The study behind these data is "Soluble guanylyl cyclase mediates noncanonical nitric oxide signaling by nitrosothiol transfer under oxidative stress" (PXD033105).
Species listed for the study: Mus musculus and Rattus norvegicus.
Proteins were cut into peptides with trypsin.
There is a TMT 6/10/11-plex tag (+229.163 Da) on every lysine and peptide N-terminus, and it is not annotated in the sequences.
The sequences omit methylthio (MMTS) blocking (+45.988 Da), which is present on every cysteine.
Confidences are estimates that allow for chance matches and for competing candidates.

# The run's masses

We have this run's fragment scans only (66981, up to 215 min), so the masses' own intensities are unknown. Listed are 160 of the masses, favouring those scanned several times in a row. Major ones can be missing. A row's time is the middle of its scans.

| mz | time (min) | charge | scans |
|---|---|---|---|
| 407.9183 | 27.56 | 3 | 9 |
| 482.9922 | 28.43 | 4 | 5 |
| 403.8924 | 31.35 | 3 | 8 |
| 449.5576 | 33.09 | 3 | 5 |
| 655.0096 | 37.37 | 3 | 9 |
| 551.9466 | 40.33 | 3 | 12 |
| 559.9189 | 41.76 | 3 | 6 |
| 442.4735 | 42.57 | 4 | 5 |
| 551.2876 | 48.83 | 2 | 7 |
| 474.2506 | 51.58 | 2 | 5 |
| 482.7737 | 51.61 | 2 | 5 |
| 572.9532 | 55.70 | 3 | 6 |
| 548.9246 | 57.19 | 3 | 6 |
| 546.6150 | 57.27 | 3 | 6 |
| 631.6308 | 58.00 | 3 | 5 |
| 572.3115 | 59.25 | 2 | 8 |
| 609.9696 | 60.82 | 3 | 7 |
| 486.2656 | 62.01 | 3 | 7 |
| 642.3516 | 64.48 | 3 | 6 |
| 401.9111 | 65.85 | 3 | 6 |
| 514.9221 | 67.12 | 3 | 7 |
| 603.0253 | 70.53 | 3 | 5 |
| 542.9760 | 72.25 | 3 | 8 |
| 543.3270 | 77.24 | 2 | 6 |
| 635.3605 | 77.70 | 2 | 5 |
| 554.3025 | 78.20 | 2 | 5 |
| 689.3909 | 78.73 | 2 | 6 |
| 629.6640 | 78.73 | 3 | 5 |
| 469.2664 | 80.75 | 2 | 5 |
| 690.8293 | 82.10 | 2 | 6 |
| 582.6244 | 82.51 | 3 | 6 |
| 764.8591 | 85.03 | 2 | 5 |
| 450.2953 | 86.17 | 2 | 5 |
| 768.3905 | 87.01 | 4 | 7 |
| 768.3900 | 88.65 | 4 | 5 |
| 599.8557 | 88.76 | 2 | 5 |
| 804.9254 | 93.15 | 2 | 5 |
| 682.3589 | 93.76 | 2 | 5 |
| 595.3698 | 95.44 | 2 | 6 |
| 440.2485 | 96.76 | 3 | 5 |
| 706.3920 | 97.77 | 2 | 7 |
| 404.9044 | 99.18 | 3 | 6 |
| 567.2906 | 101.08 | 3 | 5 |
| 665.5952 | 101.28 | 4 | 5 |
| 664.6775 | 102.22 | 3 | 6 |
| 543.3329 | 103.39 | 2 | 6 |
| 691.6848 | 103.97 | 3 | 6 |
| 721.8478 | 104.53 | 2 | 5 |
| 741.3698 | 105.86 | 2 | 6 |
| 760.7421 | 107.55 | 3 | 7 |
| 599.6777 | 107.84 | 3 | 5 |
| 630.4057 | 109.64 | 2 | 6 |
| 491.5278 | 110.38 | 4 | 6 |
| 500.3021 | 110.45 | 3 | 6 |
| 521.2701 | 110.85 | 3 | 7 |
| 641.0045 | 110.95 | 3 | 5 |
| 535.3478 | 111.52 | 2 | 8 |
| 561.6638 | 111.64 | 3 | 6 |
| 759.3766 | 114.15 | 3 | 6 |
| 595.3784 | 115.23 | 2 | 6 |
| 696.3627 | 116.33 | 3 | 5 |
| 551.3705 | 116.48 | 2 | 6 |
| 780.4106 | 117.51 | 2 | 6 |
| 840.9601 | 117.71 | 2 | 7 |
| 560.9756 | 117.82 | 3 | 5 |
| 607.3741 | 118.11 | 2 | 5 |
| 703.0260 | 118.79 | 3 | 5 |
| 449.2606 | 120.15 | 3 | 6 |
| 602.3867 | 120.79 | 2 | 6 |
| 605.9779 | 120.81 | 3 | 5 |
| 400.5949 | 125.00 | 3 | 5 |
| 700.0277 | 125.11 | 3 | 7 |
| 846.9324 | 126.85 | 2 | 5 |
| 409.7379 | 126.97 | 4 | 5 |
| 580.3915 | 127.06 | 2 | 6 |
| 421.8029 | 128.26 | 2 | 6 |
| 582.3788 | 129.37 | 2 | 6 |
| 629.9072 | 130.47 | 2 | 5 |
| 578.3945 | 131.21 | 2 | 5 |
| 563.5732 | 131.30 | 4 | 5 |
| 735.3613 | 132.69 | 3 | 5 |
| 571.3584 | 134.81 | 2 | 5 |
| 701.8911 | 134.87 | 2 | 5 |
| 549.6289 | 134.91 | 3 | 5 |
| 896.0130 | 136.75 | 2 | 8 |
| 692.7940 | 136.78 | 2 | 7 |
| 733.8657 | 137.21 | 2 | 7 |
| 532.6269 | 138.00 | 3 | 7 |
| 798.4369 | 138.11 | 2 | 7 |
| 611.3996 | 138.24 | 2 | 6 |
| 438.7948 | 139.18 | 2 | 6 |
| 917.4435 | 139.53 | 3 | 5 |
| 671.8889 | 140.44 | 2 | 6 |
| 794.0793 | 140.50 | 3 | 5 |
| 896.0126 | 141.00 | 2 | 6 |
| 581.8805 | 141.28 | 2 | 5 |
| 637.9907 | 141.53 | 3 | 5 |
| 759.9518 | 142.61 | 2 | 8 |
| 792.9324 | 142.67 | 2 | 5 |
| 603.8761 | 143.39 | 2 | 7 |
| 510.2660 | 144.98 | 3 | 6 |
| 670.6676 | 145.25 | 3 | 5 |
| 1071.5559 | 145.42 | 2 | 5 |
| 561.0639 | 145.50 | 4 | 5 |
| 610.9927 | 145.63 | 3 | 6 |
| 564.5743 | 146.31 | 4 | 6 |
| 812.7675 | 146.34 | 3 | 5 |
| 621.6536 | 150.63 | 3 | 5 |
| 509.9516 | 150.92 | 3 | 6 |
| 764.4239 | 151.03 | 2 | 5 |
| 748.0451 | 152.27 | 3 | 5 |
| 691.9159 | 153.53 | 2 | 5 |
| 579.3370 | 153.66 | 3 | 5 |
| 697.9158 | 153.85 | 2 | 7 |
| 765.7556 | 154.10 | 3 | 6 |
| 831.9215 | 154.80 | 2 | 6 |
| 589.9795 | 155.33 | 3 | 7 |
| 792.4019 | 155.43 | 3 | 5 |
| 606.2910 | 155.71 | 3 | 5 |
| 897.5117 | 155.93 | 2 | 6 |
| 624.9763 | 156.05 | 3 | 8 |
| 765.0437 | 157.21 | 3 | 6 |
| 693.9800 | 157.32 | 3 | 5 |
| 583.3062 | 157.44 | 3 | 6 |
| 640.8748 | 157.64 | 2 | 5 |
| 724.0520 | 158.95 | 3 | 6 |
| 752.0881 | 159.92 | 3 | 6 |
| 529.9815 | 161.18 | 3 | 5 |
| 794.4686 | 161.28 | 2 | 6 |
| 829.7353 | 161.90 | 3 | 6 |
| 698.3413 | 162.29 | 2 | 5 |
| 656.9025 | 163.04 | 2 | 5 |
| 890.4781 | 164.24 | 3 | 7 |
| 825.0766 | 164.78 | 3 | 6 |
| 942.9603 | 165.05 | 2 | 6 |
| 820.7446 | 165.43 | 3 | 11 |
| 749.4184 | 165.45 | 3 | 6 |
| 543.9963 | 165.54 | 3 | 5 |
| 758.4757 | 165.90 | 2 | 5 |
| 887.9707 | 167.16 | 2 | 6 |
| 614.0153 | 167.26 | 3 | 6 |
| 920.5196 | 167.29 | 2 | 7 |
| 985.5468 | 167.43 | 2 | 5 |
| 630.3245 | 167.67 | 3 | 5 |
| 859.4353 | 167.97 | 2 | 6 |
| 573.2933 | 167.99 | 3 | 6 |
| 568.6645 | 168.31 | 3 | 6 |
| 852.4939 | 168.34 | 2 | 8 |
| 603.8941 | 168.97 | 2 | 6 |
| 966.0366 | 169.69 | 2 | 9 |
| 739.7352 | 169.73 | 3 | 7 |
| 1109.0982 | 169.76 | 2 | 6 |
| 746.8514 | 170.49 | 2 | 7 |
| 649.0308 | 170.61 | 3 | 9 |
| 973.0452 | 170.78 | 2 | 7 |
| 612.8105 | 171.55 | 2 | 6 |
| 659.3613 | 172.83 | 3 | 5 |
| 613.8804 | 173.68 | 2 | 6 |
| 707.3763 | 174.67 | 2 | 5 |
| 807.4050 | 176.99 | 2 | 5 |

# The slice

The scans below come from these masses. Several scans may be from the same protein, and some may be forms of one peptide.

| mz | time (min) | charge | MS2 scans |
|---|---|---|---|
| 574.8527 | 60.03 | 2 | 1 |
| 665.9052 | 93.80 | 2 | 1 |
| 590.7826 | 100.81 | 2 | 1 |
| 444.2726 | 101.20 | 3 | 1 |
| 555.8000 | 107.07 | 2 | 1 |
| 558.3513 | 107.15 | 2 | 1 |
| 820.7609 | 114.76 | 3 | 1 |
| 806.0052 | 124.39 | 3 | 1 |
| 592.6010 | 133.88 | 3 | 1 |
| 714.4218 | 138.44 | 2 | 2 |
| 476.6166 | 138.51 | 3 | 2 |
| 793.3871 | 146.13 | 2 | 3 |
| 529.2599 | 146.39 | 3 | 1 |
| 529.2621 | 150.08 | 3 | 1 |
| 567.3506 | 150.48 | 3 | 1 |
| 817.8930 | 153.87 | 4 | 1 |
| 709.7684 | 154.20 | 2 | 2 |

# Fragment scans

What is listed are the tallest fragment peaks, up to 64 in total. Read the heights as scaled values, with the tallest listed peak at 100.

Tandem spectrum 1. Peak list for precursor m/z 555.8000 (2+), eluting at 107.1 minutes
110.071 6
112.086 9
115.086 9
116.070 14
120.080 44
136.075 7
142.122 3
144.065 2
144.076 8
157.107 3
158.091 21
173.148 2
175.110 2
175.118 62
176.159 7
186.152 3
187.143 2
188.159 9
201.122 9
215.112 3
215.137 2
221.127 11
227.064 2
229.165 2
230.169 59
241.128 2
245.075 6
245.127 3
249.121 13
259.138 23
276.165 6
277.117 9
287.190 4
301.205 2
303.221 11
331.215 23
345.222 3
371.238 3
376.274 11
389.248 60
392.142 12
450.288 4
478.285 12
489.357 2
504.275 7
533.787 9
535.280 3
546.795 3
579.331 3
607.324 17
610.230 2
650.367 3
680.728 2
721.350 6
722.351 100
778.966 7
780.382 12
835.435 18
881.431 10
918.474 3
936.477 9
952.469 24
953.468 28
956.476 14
Fragment annotation: 112.086 [imm R-NH3], 120.080 [imm F], 157.107 [y1-H2O], 158.091 [y1-NH3], 175.118 [y1], 187.143 [internal IT-CO], 215.137 [internal IT], 227.064 [internal ED-H2O], 230.169 [cleaved tag], 245.075 [internal ED], 249.121 [internal FE-CO], 259.138 [y2-NH3], 276.165 [y2], 277.117 [internal FE], 303.221 [a1], 331.215 [b1], 371.238 [y3-H2O], 389.248 [y3], 392.142 [internal FED], 450.288 [a2], 478.285 [b2], 504.275 [y4], 546.795 [prec-H2O++], 579.331 [a3], 607.324 [b3], 722.351 [b4], 780.382 [y6], 835.435 [b5], 918.474 [b6-H2O], 936.477 [b6]
Call: TFEDITR (prob. 99%)

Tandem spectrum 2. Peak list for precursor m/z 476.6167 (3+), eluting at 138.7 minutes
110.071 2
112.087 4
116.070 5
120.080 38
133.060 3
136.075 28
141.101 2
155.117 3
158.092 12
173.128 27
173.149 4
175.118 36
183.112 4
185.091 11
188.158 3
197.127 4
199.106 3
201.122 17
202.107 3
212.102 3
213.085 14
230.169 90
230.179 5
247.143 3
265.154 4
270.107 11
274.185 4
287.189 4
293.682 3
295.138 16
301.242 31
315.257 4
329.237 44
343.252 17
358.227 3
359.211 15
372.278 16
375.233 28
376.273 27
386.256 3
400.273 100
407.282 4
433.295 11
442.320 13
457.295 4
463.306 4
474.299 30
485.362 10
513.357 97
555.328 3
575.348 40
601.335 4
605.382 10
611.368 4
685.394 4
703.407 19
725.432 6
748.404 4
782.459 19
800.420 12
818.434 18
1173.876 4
Fragment annotation: 112.087 [imm R-NH3], 158.092 [y1-NH3], 173.128 [internal TV-CO], 175.118 [y1], 183.112 [internal TV-H2O], 185.091 [internal PD-CO], 201.122 [internal TV], 213.085 [internal PD], 230.169 [cleaved tag], 270.107 [internal PDG], 274.185 [y2], 301.242 [a1], 329.237 [b1], 372.278 [a2], 375.233 [y3], 400.273 [b2], 474.299 [y4], 485.362 [a3], 513.357 [b3], 575.348 [y5], 685.394 [y7-H2O], 703.407 [y7], 725.432 [b5], 782.459 [b6], 800.420 [y8-H2O], 818.434 [y8]
Call: VALPDGATVTVR (prob. 99%)

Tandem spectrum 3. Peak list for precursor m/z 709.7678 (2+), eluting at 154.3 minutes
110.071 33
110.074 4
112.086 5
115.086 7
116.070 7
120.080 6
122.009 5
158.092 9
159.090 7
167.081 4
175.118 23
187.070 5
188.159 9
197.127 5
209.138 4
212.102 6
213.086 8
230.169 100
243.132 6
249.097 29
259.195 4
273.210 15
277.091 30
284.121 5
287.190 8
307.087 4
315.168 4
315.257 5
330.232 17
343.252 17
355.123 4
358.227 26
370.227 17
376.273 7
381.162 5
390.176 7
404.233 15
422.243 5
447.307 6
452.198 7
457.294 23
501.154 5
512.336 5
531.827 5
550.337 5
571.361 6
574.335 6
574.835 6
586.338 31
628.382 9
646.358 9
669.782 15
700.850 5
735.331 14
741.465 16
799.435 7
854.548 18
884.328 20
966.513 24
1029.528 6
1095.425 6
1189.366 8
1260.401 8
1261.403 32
Fragment annotation: 112.086 [imm R-NH3], 158.092 [y1-NH3], 175.118 [y1], 230.169 [cleaved tag], 259.195 [a1], 287.190 [b1], 307.087 [y2-NH3], 330.232 [a2], 358.227 [b2], 457.294 [b3], 586.338 [b4], 735.331 [b5], 884.328 [b6], 1095.425 [b8]
Call: GAVECCPNCR (prob. 99%)

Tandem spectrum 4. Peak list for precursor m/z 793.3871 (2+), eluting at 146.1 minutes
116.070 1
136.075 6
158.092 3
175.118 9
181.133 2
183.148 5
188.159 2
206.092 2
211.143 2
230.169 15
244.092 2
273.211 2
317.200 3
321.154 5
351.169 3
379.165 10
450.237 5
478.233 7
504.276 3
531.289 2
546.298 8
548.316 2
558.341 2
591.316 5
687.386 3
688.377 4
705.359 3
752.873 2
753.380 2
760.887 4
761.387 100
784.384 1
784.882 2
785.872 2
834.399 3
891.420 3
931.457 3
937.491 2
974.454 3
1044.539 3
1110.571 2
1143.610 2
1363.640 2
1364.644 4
Fragment annotation: 136.075 [imm Y], 158.092 [y1-NH3], 175.118 [y1], 230.169 [cleaved tag], 321.154 [y2-NH3], 351.169 [a1], 379.165 [b1], 450.237 [a2], 478.233 [b2], 531.289 [y4-NH3], 548.316 [y4], 591.316 [b3], 688.377 [y6-CH4SO], 705.359 [b4], 761.387 [prec-CH4SO++], 784.384 [prec-H2O++], 784.882 [prec-H2O++ M+1], 834.399 [b5], 891.420 [b6], 931.457 [y8-CH4SO], 974.454 [b7-CH4SO], 1044.539 [y9-CH4SO], 1143.610 [y10-CH4SO]
Call: CVLNEGM[Oxidation]PIYR (prob. 99%)

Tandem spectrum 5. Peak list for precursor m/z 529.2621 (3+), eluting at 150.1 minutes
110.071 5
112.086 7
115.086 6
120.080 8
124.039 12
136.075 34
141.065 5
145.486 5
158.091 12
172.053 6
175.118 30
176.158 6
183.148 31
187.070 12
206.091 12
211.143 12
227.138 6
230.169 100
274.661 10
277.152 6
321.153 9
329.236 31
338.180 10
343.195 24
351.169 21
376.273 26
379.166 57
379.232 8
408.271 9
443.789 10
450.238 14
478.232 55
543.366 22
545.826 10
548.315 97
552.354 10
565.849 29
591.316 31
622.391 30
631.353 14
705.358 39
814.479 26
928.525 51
Same neutral mass as scan 4, in a different charge state, but 4 min later. Shared peaks include scan 4's b1, b2, b3, b4, y1 and y4.
Fragment annotation: 112.086 [imm R-NH3], 136.075 [imm Y], 158.091 [y1-NH3], 175.118 [y1], 183.148 [internal PI-CO], 187.070 [internal EG], 211.143 [internal PI], 230.169 [cleaved tag], 274.661 [y4++], 277.152 [internal IY], 321.153 [y2-NH3], 338.180 [y2], 351.169 [a1], 379.166 [b1], 450.238 [a2], 478.232 [b2], 548.315 [y4], 591.316 [b3], 631.353 [y5-CH4SO], 705.358 [b4]
Call: CVLNEGM[Oxidation]PIYR (prob. 99%)

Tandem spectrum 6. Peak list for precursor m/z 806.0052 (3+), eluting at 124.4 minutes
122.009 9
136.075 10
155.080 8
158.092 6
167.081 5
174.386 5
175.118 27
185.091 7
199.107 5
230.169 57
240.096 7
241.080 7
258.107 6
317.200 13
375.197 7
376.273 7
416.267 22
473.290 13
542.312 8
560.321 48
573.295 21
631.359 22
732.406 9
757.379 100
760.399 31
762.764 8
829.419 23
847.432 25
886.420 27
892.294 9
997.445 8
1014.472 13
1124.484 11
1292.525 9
Fragment annotation: 158.092 [y1-NH3], 167.081 [internal PS-H2O], 175.118 [y1], 185.091 [internal PS], 199.107 [internal PT], 230.169 [cleaved tag], 240.096 [internal EQ-H2O], 258.107 [internal EQ], 317.200 [b1], 375.197 [y3], 416.267 [b2], 473.290 [b3], 542.312 [b4-H2O], 560.321 [b4], 573.295 [y5], 631.359 [b5], 732.406 [a6], 757.379 [y7], 760.399 [b6], 829.419 [b7-H2O], 847.432 [b7], 886.420 [y8], 997.445 [y9-NH3], 1014.472 [y9], 1124.484 [b9], 1292.525 [y11]
Call: SVGSAESCQCEQEPSPTAER (prob. 99%)

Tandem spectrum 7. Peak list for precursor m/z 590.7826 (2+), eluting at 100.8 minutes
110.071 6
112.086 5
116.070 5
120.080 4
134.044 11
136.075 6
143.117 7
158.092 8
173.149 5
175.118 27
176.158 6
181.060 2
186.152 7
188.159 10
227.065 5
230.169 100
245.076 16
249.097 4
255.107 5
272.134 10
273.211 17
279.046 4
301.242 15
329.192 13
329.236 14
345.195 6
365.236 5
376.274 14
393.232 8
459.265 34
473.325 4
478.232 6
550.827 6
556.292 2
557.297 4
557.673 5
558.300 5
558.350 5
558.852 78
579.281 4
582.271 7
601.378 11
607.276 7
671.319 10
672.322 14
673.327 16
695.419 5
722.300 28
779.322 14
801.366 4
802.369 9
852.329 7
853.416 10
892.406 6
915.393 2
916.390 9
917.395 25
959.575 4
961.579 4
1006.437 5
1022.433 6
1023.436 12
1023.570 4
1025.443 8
Fragment annotation: 112.086 [imm R-NH3], 158.092 [y1-NH3], 175.118 [y1], 230.169 [cleaved tag], 272.134 [y2-NH3], 301.242 [a1], 329.236 [b1], 459.265 [y4], 478.232 [b2], 579.281 [a3], 582.271 [prec-NH3++], 607.276 [b3], 722.300 [b4], 779.322 [b5], 852.329 [y7], 892.406 [b6]
Call: VCEDGINR (prob. 99%)

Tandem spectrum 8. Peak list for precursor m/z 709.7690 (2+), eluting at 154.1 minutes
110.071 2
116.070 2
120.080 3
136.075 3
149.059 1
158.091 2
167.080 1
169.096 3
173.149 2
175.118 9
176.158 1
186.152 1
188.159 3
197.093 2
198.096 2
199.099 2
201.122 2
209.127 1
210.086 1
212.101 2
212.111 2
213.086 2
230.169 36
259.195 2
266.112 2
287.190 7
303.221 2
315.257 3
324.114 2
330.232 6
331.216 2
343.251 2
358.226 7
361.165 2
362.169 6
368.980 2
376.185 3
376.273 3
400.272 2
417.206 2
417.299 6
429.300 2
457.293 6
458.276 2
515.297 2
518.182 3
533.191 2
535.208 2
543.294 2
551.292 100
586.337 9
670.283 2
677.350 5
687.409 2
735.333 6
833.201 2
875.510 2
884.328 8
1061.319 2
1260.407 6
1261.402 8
Same precursor as scan 3 and at about the same time. Shared peaks include scan 3's b1, b2, b3, b4, b5, b6 and y1.
Fragment annotation: 158.091 [y1-NH3], 175.118 [y1], 230.169 [cleaved tag], 259.195 [a1], 287.190 [b1], 324.114 [y2], 330.232 [a2], 358.226 [b2], 429.300 [a3], 457.293 [b3], 518.182 [y4-NH3], 535.208 [y4], 586.337 [b4], 735.333 [b5], 833.201 [y6], 884.328 [b6], 1061.319 [y8]
Call: GAVECCPNCR (prob. 99%)

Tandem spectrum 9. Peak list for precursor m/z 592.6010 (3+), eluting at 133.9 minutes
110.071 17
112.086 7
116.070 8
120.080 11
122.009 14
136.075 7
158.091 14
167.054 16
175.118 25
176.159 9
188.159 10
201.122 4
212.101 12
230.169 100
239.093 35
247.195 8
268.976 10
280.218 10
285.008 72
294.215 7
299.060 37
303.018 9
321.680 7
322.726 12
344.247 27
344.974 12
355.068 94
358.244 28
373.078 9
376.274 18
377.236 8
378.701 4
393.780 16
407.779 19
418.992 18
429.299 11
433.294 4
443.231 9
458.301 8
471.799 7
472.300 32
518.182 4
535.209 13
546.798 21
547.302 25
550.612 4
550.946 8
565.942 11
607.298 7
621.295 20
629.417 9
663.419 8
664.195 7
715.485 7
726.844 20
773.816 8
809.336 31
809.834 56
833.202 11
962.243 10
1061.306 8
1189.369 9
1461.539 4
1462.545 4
Against scan 8, the neutral mass is about 357.26 Da heavier. Recurring here: that scan's y1, y4, y6 and y8. Moved by the same mass: scan 8's b2 to 715.485 (b3 here).
Fragment annotation: 112.086 [imm R-NH3], 158.091 [y1-NH3], 175.118 [y1], 230.169 [cleaved tag], 294.215 [b1++], 322.726 [b2++], 358.244 [b3++], 407.779 [b4++], 472.300 [b5++], 518.182 [y4-NH3], 535.209 [y4], 546.798 [b6++], 547.302 [b6++ M+1], 621.295 [b7++], 715.485 [b3], 726.844 [b9++], 833.202 [y6], 962.243 [y7], 1061.306 [y8], 1189.369 [y10]
Call: KGAVECCPNCR (prob. 99%)

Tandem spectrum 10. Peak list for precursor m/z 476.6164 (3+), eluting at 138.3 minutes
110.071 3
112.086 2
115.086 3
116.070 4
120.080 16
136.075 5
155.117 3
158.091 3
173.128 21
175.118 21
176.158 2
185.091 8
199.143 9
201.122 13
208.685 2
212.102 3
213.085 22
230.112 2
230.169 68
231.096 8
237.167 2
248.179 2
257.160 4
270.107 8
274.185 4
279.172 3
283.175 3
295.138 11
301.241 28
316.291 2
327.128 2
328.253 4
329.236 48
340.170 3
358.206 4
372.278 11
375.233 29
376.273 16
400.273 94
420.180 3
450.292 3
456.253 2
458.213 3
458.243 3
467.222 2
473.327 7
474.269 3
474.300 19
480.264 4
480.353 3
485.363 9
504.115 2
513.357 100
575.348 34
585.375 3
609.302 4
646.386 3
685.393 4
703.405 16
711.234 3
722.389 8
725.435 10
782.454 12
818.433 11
Same precursor as scan 2 and at about the same time. Shared peaks include that scan's b6, y1, y2, y3, y4, y5, y7 and y8.
Fragment annotation: 112.086 [imm R-NH3], 158.091 [y1-NH3], 173.128 [internal TV-CO], 175.118 [y1], 185.091 [internal PD-CO], 201.122 [internal TV], 212.102 [internal GAT-H2O], 213.085 [internal PD], 230.112 [internal GAT], 230.169 [cleaved tag], 257.160 [y2-NH3], 270.107 [internal PDG], 274.185 [y2], 279.172 [y5-H2O++], 301.241 [a1], 329.236 [b1], 358.206 [y3-NH3], 372.278 [a2], 375.233 [y3], 400.273 [b2], 458.243 [y9++], 474.300 [y4], 485.363 [a3], 513.357 [b3], 575.348 [y5], 646.386 [y6], 685.393 [y7-H2O], 703.405 [y7], 725.435 [b5], 782.454 [b6], 818.433 [y8]
Call: VALPDGATVTVR (prob. 99%)

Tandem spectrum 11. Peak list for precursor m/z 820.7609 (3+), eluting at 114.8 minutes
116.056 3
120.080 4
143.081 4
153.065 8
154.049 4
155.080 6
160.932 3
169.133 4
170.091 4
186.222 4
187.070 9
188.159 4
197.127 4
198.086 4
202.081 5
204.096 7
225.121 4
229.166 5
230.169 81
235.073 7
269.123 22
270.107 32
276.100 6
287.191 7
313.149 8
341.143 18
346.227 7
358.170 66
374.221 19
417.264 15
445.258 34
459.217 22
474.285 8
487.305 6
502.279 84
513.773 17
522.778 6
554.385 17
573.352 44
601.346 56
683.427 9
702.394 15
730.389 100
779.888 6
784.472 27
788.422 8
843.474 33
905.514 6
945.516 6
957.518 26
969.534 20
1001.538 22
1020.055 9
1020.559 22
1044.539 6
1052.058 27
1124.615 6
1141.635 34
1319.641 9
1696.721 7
Fragment annotation: 155.080 [internal PG], 169.133 [internal PV-CO], 187.070 [y2-NH3], 197.127 [internal PV], 202.081 [internal NS], 204.096 [y2], 230.169 [cleaved tag], 235.073 [internal SM[Oxidation]], 269.123 [internal PGN], 276.100 [internal M[Oxidation]Q], 287.191 [b1], 341.143 [y4-NH3], 346.227 [a2], 358.170 [y4], 374.221 [b2], 417.264 [a3], 445.258 [b3], 459.217 [y5], 474.285 [a4], 487.305 [internal KE], 502.279 [b4], 554.385 [internal PVK], 573.352 [a5], 601.346 [b5], 683.427 [internal PVKE], 702.394 [a6], 730.389 [b6], 784.472 [internal PVKET], 843.474 [b7], 945.516 [y7], 957.518 [b8], 1001.538 [b15++], 1044.539 [b9], 1052.058 [b16++], 1124.615 [y9-NH3], 1141.635 [y9], 1319.641 [b11]
Call: GSAGVELNSM[Oxidation]QPVKETPGNA (prob. 99%)

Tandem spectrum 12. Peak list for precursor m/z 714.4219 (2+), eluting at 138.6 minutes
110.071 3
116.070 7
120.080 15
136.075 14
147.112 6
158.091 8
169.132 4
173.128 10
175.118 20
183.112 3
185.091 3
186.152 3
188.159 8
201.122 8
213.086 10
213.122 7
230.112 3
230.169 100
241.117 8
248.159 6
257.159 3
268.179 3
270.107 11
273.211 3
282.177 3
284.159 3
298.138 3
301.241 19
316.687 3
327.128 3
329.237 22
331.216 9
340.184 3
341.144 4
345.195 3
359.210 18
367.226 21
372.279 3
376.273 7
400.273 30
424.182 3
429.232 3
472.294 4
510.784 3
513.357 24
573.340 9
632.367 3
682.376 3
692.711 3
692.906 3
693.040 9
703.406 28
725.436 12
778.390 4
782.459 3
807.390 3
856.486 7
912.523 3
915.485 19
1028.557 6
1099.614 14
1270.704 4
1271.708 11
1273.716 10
The same neutral mass as scan 2, in a different charge state and at about the same time. Recurring here: scan 2's b1, b2, b3, b5, b6, y1 and y7.
Fragment annotation: 158.091 [y1-NH3], 175.118 [y1], 230.112 [internal GAT], 230.169 [cleaved tag], 257.159 [y2-NH3], 270.107 [internal PDG], 282.177 [internal ALP], 301.241 [a1], 329.237 [b1], 341.144 [internal PDGA], 372.279 [a2], 400.273 [b2], 513.357 [b3], 703.406 [y7], 725.436 [b5], 782.459 [b6], 915.485 [y9], 1099.614 [y11]
Call: VALPDGATVTVR (prob. 99%)

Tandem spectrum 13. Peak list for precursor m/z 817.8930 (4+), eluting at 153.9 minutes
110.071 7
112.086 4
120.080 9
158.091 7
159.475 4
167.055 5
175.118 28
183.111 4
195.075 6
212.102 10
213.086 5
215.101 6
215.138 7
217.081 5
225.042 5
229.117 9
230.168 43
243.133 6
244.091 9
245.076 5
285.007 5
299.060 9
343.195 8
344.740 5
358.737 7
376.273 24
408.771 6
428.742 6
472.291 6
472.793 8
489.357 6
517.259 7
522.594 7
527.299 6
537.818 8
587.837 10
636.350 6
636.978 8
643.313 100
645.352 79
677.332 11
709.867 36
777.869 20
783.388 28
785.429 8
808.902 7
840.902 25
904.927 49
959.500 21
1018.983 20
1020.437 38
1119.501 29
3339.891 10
Fragment annotation: 112.086 [imm R-NH3], 120.080 [imm F], 158.091 [y1-NH3], 175.118 [y1], 212.102 [internal PN], 213.086 [internal DP], 215.101 [internal VD], 215.138 [internal EL-CO], 217.081 [internal TD], 229.117 [internal EV], 230.168 [cleaved tag], 243.133 [internal EL], 244.091 [internal DQ], 245.076 [internal DE], 358.737 [b2++], 472.793 [b4++], 587.837 [b6++], 636.350 [b7-H2O++], 643.313 [y5], 645.352 [b7++], 709.867 [b8++], 783.388 [b9++], 840.902 [b10++], 904.927 [b11++], 1018.983 [b13++], 1020.437 [y8], 1119.501 [y9]
Call: KEVEETDEM[Oxidation]DQVELVDFDPNQER (prob. 99%)

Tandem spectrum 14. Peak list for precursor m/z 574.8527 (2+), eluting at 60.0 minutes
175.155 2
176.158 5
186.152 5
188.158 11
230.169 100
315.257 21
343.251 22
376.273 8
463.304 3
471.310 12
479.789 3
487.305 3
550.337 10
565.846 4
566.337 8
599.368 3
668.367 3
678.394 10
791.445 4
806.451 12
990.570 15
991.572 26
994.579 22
Fragment annotation: 230.169 [cleaved tag], 315.257 [a1], 343.251 [b1], 376.273 [y1], 463.304 [y2], 471.310 [b2], 550.337 [y3], 565.846 [prec-H2O++], 566.337 [prec-NH3++], 599.368 [b4], 678.394 [y5], 806.451 [y6]
Call: LQGASSK (prob. 99%)

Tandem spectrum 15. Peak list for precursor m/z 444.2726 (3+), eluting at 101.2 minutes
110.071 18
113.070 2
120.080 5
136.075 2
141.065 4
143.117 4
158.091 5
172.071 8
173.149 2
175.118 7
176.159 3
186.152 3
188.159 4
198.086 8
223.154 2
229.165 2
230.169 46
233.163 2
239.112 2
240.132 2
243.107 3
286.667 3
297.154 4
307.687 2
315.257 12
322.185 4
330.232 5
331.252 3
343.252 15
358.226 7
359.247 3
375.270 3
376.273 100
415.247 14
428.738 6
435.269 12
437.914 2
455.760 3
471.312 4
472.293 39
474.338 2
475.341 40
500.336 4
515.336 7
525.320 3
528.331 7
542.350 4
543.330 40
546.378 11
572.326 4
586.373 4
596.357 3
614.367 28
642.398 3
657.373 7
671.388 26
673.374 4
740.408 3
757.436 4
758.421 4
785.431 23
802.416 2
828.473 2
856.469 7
Fragment annotation: 230.169 [cleaved tag], 243.107 [internal NQ], 359.247 [y1-NH3], 376.273 [y1], 472.293 [b2], 475.341 [y2], 515.336 [a3], 525.320 [b3-H2O], 543.330 [b3], 546.378 [y3], 657.373 [b4], 757.436 [a5], 785.431 [b5], 828.473 [a6], 856.469 [b6]
Call: ELANQAVK (prob. 60%) / ELANQVAK (prob. 15%) / other (prob. 25%)
The order of two neighbouring residues is in doubt.

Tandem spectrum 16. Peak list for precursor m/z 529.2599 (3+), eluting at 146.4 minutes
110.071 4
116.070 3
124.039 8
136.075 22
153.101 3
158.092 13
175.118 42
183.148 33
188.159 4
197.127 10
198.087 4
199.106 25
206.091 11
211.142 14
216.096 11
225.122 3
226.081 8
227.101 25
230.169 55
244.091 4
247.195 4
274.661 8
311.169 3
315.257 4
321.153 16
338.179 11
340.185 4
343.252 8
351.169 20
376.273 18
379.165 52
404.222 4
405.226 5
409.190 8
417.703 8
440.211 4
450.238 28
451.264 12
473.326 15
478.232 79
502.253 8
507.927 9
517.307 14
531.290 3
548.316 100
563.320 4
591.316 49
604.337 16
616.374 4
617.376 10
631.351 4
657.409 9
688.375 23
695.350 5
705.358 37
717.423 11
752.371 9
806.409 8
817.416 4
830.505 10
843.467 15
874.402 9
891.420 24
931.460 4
The same neutral mass as scan 4, in a different charge state and at about the same time. Recurring here: that scan's b1, b2, b3, b4, b6, y1 and y4.
Fragment annotation: 136.075 [imm Y], 158.092 [y1-NH3], 175.118 [y1], 183.148 [internal PI-CO], 211.142 [internal PI], 216.096 [internal NE-CO], 226.081 [internal NE-H2O], 230.169 [cleaved tag], 244.091 [internal NE], 274.661 [y4++], 321.153 [y2-NH3], 338.179 [y2], 351.169 [a1], 379.165 [b1], 450.238 [a2], 451.264 [y3], 478.232 [b2], 507.927 [prec-CH4SO+++], 531.290 [y4-NH3], 548.316 [y4], 563.320 [a3], 591.316 [b3], 631.351 [y5-CH4SO], 688.375 [y6-CH4SO], 695.350 [y5], 705.358 [b4], 752.371 [y6], 817.416 [y7-CH4SO], 874.402 [b6-NH3], 891.420 [b6], 931.460 [y8-CH4SO]
Call: CVLNEGM[Oxidation]PIYR (prob. 99%)

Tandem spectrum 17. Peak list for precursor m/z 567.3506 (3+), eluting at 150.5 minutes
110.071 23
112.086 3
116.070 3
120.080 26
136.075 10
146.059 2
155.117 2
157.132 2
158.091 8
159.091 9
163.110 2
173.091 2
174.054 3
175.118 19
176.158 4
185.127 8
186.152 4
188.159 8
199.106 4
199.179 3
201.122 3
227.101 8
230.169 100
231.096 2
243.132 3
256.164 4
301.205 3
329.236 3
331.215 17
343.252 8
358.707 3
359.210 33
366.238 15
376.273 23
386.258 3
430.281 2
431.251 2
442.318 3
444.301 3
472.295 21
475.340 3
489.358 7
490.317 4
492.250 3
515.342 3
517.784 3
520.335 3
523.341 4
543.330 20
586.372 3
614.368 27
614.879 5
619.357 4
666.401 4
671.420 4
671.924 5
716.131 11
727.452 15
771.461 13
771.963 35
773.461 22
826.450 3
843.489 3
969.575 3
Fragment annotation: 112.086 [imm R-NH3], 158.091 [y1-NH3], 175.118 [y1], 230.169 [cleaved tag], 256.164 [internal LAA], 331.215 [a1], 359.210 [b1], 366.238 [y4++], 444.301 [a2], 472.295 [b2], 543.330 [b3], 586.372 [a4], 614.368 [b4], 614.879 [y9++], 671.420 [y10++], 671.924 [y10++ M+1], 727.452 [b5], 843.489 [y5-NH3], 969.575 [b7]
Call: ELAALLEAQKR (prob. 99%)

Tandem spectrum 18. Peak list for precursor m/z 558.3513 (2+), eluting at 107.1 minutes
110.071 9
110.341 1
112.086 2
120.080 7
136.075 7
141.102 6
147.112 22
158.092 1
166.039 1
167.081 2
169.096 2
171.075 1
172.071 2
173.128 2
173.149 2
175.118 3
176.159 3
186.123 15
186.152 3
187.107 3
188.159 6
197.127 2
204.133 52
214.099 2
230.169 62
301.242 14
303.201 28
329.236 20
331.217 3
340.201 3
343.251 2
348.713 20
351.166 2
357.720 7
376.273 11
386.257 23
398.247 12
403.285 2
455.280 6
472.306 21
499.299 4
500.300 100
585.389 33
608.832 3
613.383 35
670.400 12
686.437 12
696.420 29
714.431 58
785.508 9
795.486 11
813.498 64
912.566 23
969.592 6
Fragment annotation: no ion series assigned
Call: not identified

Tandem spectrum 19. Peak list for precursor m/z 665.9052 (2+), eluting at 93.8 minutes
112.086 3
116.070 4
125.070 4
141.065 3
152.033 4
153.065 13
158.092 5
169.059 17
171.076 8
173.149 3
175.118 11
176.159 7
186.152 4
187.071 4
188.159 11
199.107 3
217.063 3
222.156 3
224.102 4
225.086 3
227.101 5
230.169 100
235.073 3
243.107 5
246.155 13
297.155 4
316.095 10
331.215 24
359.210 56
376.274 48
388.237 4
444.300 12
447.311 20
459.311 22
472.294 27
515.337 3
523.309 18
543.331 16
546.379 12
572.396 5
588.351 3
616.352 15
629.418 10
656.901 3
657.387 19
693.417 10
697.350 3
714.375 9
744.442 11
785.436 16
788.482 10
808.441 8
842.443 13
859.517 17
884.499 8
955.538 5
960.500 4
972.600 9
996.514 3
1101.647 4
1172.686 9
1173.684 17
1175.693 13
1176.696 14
Fragment annotation: 230.169 [cleaved tag], 243.107 [internal NQ], 331.215 [a1], 359.210 [b1], 376.274 [y1], 444.300 [a2], 447.311 [y2], 472.294 [b2], 515.337 [a3], 543.331 [b3], 546.379 [y3], 656.901 [prec-H2O++], 785.436 [b5], 788.482 [y5], 859.517 [y6], 884.499 [b6], 955.538 [b7], 972.600 [y7]
Call: ELANQVAK (prob. 99%)

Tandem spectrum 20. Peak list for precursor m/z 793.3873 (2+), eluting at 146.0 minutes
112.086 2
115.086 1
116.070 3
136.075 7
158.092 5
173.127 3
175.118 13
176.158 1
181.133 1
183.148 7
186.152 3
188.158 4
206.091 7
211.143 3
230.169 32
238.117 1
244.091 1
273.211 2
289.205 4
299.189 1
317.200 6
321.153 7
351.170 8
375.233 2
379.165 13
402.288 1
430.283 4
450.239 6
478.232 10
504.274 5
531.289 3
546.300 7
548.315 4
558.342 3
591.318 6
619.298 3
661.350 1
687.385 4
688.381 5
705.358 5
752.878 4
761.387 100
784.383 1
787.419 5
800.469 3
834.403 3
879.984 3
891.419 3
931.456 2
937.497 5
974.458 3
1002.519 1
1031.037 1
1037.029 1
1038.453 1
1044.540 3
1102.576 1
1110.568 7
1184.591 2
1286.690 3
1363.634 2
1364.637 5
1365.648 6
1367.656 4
Same precursor as scan 4 and at about the same time. Recurring here: that scan's b1, b2, b3, b4, b5, b6, y1 and y4.
Fragment annotation: 112.086 [imm R-NH3], 136.075 [imm Y], 158.092 [y1-NH3], 175.118 [y1], 230.169 [cleaved tag], 321.153 [y2-NH3], 351.170 [a1], 379.165 [b1], 450.239 [a2], 478.232 [b2], 531.289 [y4-NH3], 548.315 [y4], 591.318 [b3], 705.358 [b4], 761.387 [prec-CH4SO++], 784.383 [prec-H2O++], 834.403 [b5], 891.419 [b6], 931.456 [y8-CH4SO], 974.458 [b7-CH4SO], 1038.453 [b7], 1044.540 [y9-CH4SO], 1184.591 [b9-CH4SO]
Call: CVLNEGM[Oxidation]PIYR (prob. 99%)
Probably mixed in: SIQEIQELDKDDESLR (3+, m/z 792.75): 375.233 [y3], 430.283 [b2], 504.274 [y4], 558.342 [b3], 619.298 [y5], 687.385 [b4], 800.469 [b5]

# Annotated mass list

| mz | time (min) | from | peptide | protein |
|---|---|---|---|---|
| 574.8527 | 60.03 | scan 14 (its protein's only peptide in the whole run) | LQGASSK | Dis3l (rests on one peptide) |
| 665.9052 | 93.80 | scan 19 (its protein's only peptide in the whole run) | ELANQVAK | Ddx50 (rests on one peptide) |
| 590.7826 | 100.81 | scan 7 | VCEDGINR | Aagab |
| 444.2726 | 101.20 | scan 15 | ELANQAVK (uncertain) | - |
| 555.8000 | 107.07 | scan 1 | TFEDITR | Slc2a3 |
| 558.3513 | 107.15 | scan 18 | unknown | - |
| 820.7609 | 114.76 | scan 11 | GSAGVELNSM[Oxidation]QPVKETPGNA | Slc2a3 |
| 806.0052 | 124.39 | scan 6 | SVGSAESCQCEQEPSPTAER | Aagab |
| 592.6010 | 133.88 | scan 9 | KGAVECCPNCR | Dnaja1 |
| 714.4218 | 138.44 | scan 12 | VALPDGATVTVR | Snx27 |
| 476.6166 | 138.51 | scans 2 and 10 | VALPDGATVTVR | Snx27 |
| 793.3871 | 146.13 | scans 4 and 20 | CVLNEGM[Oxidation]PIYR | Dnaja1 |
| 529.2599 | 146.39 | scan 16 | CVLNEGM[Oxidation]PIYR | Dnaja1 |
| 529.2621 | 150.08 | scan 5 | CVLNEGM[Oxidation]PIYR | Dnaja1 |
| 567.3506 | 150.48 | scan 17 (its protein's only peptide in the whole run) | ELAALLEAQKR | Taok2 (rests on one peptide) |
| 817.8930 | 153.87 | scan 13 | KEVEETDEM[Oxidation]DQVELVDFDPNQER | Dnaja1 |
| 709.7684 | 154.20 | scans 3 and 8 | GAVECCPNCR | Dnaja1 |

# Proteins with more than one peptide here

- Scans 1 and 11: 2 peptides of Solute carrier family 2, facilitated glucose transporter member 3 (Slc2a3, Q07647, Rattus norvegicus). These scans cover residues 457-463 and 474-493 of its 493 residues.
- Scans 3, 4, 5, 8, 9, 13, 16 and 20: 4 peptides of DnaJ homolog subfamily A member 1 (Dnaja1, P63036, Rattus norvegicus). These scans cover residues 144-154, 302-312 and 350-372 of its 397 residues.
- Scans 6 and 7: 2 peptides of Alpha- and gamma-adaptin-binding protein p34 (Aagab, Q9R0Z7, Rattus norvegicus). These scans cover residues 117-124 and 196-215 of its 315 residues.